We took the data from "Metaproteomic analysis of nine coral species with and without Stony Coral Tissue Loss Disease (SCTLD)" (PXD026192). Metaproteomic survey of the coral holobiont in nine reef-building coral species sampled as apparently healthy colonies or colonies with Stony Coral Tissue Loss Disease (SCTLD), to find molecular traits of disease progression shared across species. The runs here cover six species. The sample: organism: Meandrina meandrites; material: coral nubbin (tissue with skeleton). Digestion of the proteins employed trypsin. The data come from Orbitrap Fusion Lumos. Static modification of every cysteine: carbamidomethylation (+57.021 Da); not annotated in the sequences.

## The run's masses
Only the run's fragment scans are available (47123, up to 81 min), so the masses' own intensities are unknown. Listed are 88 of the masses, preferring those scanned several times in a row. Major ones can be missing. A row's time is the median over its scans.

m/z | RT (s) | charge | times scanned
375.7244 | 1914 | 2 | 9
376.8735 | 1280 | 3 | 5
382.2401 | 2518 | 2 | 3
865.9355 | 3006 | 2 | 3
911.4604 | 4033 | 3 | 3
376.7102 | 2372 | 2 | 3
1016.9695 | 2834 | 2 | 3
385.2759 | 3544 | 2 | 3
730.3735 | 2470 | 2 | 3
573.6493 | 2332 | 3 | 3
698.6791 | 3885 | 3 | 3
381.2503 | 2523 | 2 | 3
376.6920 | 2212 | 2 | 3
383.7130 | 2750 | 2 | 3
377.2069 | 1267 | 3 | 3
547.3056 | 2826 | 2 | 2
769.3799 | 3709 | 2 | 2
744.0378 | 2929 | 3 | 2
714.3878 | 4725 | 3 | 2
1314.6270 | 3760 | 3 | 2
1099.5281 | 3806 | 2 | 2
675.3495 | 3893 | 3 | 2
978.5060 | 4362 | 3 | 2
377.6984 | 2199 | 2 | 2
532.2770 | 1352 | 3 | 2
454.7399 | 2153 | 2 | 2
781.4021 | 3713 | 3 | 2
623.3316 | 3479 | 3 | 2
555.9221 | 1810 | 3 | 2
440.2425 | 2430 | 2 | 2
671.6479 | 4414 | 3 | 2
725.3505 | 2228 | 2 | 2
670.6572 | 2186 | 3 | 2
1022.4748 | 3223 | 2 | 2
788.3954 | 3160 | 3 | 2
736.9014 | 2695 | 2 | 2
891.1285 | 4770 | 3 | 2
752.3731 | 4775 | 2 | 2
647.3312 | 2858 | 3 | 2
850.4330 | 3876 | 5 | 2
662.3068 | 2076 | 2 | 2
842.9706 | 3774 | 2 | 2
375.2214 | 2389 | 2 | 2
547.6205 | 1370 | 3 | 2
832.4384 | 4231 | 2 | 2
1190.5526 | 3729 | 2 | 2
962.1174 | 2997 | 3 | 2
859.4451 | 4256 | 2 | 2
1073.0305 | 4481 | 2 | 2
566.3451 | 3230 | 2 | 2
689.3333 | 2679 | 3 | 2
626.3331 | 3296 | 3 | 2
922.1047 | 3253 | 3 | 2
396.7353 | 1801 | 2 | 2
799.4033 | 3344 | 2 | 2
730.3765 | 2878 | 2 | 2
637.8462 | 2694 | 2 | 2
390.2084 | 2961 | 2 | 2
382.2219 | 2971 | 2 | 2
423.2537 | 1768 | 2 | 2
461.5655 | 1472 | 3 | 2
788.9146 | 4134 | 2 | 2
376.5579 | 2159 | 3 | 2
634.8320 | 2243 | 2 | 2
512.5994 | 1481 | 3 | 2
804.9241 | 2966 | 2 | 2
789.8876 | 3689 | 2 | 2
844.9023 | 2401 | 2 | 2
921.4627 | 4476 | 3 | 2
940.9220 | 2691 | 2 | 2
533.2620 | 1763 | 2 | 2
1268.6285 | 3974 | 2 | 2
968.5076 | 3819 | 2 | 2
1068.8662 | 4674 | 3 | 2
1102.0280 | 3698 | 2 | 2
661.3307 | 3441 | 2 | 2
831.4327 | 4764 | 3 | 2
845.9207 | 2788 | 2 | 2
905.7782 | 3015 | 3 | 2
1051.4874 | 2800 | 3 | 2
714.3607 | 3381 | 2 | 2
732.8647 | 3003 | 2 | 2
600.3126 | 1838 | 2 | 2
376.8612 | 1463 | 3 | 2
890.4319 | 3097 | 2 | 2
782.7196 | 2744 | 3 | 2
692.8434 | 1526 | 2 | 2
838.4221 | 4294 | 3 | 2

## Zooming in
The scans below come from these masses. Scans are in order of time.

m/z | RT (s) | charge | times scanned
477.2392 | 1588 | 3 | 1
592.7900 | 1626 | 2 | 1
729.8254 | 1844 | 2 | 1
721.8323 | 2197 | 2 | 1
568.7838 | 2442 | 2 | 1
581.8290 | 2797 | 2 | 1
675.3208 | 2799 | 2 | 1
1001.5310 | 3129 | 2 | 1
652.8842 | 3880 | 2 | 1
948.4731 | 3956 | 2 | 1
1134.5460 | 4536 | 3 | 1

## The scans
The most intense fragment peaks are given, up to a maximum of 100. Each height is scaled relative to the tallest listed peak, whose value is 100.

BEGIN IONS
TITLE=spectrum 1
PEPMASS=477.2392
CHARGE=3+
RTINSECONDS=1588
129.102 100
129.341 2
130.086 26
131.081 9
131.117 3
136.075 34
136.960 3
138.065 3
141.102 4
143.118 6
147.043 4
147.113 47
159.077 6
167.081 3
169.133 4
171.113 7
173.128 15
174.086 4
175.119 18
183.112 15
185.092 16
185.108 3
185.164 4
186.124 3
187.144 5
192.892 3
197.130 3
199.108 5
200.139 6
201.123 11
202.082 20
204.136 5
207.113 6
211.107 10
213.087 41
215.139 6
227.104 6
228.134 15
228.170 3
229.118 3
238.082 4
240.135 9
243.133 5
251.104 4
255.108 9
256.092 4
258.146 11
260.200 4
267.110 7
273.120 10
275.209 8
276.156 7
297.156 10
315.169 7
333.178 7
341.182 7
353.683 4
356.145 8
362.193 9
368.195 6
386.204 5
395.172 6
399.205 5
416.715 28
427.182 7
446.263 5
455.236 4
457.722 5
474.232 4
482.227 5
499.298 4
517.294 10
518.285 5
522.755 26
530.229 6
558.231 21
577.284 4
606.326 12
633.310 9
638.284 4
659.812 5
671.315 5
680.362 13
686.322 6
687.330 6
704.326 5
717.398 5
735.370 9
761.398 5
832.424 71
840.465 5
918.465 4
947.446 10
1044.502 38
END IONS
Explained peaks: y1 +K (147.11), y2 +K (275.21), y5 +EAM (606.33), y6 +E (735.37), y6^2+ (368.20), y7 +P (832.42), y7^2+ (416.72), y8 +D (947.45), y8^2+ (474.23), y9 +P (1044.50), y9^2+ (522.76), b2 +IN (228.13), b3 +S (315.17), b4 +A (386.20), y1-H2O (129.10), y1-NH3 (130.09), b2-NH3 (211.11), b3-H2O (297.16), a2 (200.14), internal NSA-H2O (255.11), internal NSA (273.12), internal PEE (356.15), internal PEEA (427.18), internal PEEAMK (686.32)
What it could be:
  INSAPDPEEAMKK (99%)

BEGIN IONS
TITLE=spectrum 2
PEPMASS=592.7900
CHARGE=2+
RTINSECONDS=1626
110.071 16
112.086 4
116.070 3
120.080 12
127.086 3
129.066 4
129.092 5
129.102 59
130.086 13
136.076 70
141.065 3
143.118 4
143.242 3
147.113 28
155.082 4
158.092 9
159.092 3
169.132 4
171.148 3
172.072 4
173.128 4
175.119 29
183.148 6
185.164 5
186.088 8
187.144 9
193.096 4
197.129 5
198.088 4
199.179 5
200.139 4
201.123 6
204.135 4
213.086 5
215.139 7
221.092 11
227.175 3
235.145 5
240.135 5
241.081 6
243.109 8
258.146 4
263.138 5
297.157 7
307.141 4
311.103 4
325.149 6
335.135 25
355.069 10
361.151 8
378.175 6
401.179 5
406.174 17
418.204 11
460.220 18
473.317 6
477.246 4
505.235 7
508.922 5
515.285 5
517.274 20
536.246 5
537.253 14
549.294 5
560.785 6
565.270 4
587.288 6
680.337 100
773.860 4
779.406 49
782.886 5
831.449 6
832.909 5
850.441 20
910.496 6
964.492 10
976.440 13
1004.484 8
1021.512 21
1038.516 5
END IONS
Explained peaks: y1 +R (175.12), y3 +NE (418.20), y4 +V (517.27), y5 +Y (680.34), y6 +V (779.41), y7 +A (850.44), y8 +N (964.49), y9 +G (1021.51), b2 +YG (221.09), b3 +N (335.14), b4 +A (406.17), b5 +V (505.24), y1-NH3 (158.09), y3-NH3 (401.18), y9-NH3 (1004.48), a2 (193.10), a3 (307.14), a4 (378.18), a5 (477.25), internal GN (172.07), internal NA (186.09), internal VY-CO (235.15), internal GNA (243.11), internal VY (263.14), imm R-NH3 (112.09), imm Y (136.08)
What it could be:
  YGNAVYVNER (99%)

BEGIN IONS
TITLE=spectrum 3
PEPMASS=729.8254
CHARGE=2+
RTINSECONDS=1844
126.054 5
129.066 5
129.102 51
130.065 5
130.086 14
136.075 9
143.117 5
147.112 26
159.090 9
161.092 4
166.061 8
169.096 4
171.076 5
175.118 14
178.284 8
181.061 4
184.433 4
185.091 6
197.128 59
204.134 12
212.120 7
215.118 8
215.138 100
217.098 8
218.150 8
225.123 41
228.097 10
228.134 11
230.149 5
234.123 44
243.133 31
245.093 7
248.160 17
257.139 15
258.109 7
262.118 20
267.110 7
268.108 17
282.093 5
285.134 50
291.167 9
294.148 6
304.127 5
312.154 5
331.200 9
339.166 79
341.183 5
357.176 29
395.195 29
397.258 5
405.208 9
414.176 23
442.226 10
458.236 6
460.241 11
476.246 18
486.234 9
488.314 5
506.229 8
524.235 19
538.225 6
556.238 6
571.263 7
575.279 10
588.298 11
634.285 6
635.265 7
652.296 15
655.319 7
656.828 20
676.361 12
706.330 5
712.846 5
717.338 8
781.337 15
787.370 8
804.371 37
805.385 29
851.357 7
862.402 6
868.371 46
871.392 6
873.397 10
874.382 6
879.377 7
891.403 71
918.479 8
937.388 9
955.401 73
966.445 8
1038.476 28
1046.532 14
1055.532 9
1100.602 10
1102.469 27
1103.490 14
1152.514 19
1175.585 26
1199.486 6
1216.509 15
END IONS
Explained peaks: y1 +K (147.11), y2 +T (248.16), y3 +M(+15.99) (395.20), y4 +E (524.24), y5 +Q (652.30), y6 +E (781.34), y7 +S (868.37), y8 +S (955.40), y9 +F (1102.47), y10 +N (1216.51), b2 +EL (243.13), b3 +N (357.18), y1-H2O (129.10), y1-NH3 (130.09), y2-H2O (230.15), y4-CH4SO (460.24), y4-H2O (506.23), y5-CH4SO (588.30), y5-H2O (634.29), y5-NH3 (635.27), y6-CH4SO (717.34), y7-CH4SO (804.37), y8-CH4SO (891.40), y8-H2O (937.39), y9-CH4SO (1038.48), y10-CH4SO (1152.51), y10-NH3 (1199.49), b2-H2O (225.12), b3-H2O (339.17), b4-H2O (486.23), a2 (215.14)
What it could be:
  ELNFSSEQEM(+15.99)TK (99%)

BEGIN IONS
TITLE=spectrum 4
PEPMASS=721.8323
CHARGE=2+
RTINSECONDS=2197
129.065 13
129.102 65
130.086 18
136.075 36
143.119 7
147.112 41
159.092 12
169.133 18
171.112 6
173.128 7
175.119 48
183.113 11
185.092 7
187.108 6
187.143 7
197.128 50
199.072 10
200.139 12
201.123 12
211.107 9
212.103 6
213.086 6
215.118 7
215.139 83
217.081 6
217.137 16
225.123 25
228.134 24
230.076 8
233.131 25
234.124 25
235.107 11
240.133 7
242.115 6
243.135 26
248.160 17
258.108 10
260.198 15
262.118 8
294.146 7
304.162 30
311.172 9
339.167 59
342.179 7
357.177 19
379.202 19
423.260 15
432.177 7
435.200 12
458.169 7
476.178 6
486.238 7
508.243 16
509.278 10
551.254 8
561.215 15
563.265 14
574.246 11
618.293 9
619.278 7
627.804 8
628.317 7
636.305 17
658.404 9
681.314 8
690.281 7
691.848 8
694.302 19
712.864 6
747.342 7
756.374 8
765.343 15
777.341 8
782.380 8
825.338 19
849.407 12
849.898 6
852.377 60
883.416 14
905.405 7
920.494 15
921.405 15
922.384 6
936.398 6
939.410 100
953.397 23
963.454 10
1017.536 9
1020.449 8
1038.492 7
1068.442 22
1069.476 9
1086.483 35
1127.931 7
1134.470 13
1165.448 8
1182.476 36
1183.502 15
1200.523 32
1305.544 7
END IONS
Relative to scan 3, the neutral mass is about 15.99 Da lighter. The peaks in common include scan 3's b2, b3, y1 and y2. Shifted by that mass: scan 3's y3 to 379.20, y4 to 508.24, y5 to 636.31, y6 to 765.34, y7 to 852.38.
Explained peaks: y1 +K (147.11), y2 +T (248.16), y3 +M (379.20), y4 +E (508.24), y5 +Q (636.31), y6 +E (765.34), y7 +S (852.38), y8 +S (939.41), y9 +F (1086.48), y10 +N (1200.52), b2 +EL (243.14), b3 +N (357.18), y1-H2O (129.10), y1-NH3 (130.09), y5-H2O (618.29), y5-NH3 (619.28), y6-H2O (747.34), y8-H2O (921.41), y8-NH3 (922.38), y10-NH3 (1183.50), b2-H2O (225.12), b3-H2O (339.17), b4-H2O (486.24), b5-NH3 (574.25), a2 (215.14), internal SSEQ (432.18)
What it could be:
  ELNFSSEQEMTK (90%)

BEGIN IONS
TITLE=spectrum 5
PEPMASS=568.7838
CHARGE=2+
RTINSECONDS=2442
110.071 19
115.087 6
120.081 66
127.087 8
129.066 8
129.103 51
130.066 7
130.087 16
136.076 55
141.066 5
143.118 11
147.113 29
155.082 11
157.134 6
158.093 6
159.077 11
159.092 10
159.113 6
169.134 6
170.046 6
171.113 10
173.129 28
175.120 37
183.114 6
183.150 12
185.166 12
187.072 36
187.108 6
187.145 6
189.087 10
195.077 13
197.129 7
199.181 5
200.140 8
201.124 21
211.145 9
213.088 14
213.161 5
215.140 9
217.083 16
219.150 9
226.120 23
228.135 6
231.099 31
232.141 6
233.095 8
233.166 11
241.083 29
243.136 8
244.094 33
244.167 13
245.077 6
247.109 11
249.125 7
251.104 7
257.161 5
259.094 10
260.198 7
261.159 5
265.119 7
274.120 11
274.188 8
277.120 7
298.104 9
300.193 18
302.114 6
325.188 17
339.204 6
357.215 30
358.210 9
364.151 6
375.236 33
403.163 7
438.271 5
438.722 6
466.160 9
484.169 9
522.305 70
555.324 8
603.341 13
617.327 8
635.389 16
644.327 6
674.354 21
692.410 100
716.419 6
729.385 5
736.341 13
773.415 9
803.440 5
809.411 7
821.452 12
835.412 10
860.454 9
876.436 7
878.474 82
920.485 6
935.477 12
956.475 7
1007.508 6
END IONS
Explained peaks: y1 +R (175.12), y2 +V (274.19), y3 +T (375.24), y4 +F (522.31), y5 +L (635.39), y6 +G (692.41), y7 +E (821.45), y8 +G (878.47), b2 +EE (259.09), y1-NH3 (158.09), y2-NH3 (257.16), y3-NH3 (358.21), y7-H2O (803.44), b2-H2O (241.08), b3-H2O (298.10), b5-H2O (484.17), a2 (231.10), internal GEG (244.09), imm F (120.08)
What it could be:
  EEGEGLFTVR (99%)

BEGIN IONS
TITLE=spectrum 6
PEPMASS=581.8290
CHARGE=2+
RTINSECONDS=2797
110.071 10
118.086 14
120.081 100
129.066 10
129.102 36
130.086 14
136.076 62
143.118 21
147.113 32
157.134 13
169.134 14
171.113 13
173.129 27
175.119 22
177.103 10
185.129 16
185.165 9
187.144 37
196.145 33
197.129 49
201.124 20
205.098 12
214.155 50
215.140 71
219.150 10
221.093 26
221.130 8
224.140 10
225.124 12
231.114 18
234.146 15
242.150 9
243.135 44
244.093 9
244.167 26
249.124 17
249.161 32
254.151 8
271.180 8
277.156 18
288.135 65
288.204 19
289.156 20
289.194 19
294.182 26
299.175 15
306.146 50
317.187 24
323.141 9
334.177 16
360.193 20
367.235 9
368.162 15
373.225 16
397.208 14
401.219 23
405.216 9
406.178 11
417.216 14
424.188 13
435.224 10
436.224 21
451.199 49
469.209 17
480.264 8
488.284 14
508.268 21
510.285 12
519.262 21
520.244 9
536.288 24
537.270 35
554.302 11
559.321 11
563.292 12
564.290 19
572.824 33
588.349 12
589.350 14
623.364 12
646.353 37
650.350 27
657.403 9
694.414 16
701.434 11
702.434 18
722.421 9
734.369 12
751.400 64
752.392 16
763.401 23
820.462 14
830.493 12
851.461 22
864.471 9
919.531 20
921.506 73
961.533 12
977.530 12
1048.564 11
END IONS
Explained peaks: y1 +K (147.11), y2 +F (294.18), y4 +NE (537.27), y5 +L (650.35), y6 +T (751.40), y8 +GL (921.51), b2 +QI (242.15), b3 +G (299.18), y1-H2O (129.10), y1-NH3 (130.09), y2-NH3 (277.16), y3-H2O (405.22), y4-H2O (519.26), y4-NH3 (520.24), y6-NH3 (734.37), b2-H2O (224.14), b2-NH3 (225.12), b7-H2O (722.42), b8-H2O (851.46), a2 (214.16), a3 (271.18), p-H2O^2+ (572.82), imm F (120.08)
What it could be:
  QIGLTLNEFK (99%)

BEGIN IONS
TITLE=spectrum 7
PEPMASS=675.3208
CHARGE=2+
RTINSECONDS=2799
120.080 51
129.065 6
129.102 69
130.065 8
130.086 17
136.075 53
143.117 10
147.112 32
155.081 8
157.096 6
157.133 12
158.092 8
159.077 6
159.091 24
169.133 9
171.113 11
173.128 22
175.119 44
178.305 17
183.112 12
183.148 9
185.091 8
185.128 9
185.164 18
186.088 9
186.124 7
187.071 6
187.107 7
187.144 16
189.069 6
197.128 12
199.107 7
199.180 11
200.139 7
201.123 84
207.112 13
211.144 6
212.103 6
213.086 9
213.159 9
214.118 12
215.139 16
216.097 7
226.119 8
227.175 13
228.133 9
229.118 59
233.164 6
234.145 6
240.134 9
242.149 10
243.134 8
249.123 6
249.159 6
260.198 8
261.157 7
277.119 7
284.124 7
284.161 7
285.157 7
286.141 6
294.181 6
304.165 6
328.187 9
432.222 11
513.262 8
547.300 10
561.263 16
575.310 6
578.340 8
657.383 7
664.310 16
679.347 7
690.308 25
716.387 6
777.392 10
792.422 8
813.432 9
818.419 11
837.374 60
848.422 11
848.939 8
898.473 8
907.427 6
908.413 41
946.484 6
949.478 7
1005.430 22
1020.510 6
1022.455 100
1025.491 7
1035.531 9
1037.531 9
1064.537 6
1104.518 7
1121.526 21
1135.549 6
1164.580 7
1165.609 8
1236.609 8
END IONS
Explained peaks: y1 +R (175.12), y2 +E (304.17), y3 +Q (432.22), y4 +E (561.26), y5 +E (690.31), y6 +F (837.37), y7 +A (908.41), y8 +N (1022.46), y9 +V (1121.53), b2 +DL (229.12), b3 +V (328.19), b5 +NA (513.26), y1-NH3 (158.09), y8-NH3 (1005.43), a2 (201.12), internal VNA (285.16), imm F (120.08)
What it could be:
  DLVNAFEEQER (99%)

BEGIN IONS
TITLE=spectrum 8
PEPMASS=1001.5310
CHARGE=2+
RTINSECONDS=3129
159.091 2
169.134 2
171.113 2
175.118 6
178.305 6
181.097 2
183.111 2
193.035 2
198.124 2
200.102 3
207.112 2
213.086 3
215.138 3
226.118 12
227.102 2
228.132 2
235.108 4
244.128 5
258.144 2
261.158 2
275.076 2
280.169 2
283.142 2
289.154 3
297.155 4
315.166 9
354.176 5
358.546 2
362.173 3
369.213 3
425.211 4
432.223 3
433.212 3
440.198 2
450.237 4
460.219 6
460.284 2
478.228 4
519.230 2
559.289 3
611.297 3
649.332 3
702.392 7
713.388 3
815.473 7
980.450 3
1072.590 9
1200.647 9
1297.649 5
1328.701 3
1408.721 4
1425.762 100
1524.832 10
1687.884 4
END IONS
Explained peaks: y1 +R (175.12), y4 +ATL (460.28), y6 +QN (702.39), y7 +I (815.47), y9 +AW (1072.59), y10 +Q (1200.65), y11 +Q (1328.70), y12 +P (1425.76), y12^2+ (713.39), y13 +V (1524.83), y14 +Y (1687.88), b3 +GSV (244.13), b4 +A (315.17), b5 +Y (478.23), y12-NH3 (1408.72), b3-H2O (226.12), b4-H2O (297.16), b5-H2O (460.22), b6-H2O (559.29), a5 (450.24), internal VA (171.11), internal QA (200.10), internal AY-CO (207.11), internal TL (215.14), internal AY (235.11), internal SVA (258.14), internal PQQ (354.18), internal PQQA (425.21), internal PQQAW (611.30), imm W (159.09)
What it could be:
  GSVAYVPQQAWIQNATLR (99%)

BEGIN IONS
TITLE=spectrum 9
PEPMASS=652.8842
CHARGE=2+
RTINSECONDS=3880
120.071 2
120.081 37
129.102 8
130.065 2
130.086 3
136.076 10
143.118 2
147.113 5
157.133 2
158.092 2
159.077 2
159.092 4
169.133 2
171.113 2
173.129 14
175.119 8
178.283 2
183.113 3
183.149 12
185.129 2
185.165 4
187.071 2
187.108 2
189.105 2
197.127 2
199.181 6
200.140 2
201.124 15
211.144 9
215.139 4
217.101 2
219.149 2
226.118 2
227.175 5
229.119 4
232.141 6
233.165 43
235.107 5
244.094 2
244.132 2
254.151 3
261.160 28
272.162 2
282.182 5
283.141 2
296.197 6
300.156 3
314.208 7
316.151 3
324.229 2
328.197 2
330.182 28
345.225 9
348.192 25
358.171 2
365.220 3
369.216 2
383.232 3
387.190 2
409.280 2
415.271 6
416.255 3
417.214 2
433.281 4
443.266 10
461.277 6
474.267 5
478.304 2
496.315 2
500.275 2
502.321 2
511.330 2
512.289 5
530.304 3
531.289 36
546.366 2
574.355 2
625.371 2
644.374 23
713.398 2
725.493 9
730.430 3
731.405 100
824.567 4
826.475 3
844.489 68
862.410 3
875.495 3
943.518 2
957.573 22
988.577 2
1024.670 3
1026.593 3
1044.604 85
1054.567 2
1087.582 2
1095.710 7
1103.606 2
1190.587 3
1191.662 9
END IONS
Explained peaks: y1 +R (175.12), y2 +G (232.14), y3 +I (345.23), y4 +E (474.27), y5 +G (531.29), y6 +L (644.37), y7 +S (731.41), y8 +L (844.49), y9 +L (957.57), y10 +S (1044.60), b2 +LF (261.16), b3 +S (348.19), b4 +L (461.28), b5 +L (574.36), y1-NH3 (158.09), y3-NH3 (328.20), y7-H2O (713.40), y8-H2O (826.48), y10-H2O (1026.59), b3-H2O (330.18), b4-H2O (443.27), a2 (233.17), a4 (433.28), a5 (546.37), internal LG-CO (143.12), internal GE-CO (159.08), internal LG (171.11), internal SL-CO (173.13), internal SL-H2O (183.11), internal GE (187.07), internal LL-CO (199.18), internal SL (201.12), internal LL (227.18), internal FS (235.11), internal SLL-H2O (296.20), internal LGE (300.16), internal SLL (314.21), internal SLGE (387.19), imm F (120.08)
What it could be:
  LFSLLSLGEIGR (99%)

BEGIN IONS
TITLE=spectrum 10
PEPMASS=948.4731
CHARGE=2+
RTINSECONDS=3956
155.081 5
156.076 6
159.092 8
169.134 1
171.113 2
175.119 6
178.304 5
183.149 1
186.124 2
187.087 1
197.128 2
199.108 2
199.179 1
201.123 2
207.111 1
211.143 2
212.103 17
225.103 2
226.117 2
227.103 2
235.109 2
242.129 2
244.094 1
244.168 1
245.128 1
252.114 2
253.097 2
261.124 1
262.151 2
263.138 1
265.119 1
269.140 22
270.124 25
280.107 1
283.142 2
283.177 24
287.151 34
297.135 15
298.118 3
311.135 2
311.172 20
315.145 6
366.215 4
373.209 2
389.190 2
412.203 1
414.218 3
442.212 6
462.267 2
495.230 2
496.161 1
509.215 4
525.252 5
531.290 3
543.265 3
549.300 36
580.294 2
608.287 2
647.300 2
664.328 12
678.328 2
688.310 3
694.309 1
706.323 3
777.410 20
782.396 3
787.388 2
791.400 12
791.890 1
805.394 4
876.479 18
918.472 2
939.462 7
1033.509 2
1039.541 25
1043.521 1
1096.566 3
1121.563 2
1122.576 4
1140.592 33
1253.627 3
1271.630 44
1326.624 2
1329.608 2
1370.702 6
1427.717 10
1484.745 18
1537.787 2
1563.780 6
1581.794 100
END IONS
Explained peaks: -
What it could be: unidentified

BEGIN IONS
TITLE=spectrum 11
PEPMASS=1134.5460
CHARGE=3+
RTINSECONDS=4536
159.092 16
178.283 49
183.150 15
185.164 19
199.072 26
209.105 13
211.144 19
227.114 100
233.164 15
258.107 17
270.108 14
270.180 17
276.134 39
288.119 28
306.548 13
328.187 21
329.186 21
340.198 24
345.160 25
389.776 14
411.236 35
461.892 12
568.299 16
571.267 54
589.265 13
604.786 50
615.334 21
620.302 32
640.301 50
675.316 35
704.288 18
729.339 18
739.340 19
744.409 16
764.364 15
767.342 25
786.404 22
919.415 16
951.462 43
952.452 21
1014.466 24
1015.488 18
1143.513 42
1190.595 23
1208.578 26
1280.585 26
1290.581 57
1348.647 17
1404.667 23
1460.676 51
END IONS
Explained peaks: y2 +HA (227.11), y3 +I (340.20), y4 +A (411.24), y5 +C (571.27), y9 (1014.47), y10 +E (1143.51), y11 +F (1290.58), y13 +GL (1460.68), b2 +FQ (276.13), b6 (620.30), b7 +M(+15.99) (767.34), b9 +AL (951.46), y2-H2O (209.11), b3-H2O (345.16), internal QE (258.11), internal EAS-H2O (270.11), internal LVG (270.18), internal EAS (288.12)
What it could be:
  FQSSAVM(+15.99)ALQEASEAYLVGLFEDTNLCAIHA (90%)

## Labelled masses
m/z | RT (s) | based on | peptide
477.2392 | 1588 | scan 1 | INSAPDPEEAMKK
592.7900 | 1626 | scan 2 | YGNAVYVNER
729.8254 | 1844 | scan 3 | ELNFSSEQEM(+15.99)TK
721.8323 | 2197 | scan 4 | ELNFSSEQEMTK
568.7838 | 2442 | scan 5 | EEGEGLFTVR
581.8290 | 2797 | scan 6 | QIGLTLNEFK
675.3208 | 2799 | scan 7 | DLVNAFEEQER
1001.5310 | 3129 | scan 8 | GSVAYVPQQAWIQNATLR
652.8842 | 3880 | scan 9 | LFSLLSLGEIGR
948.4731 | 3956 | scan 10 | no label
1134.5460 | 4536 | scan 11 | FQSSAVM(+15.99)ALQEASEAYLVGLFEDTNLCAIHA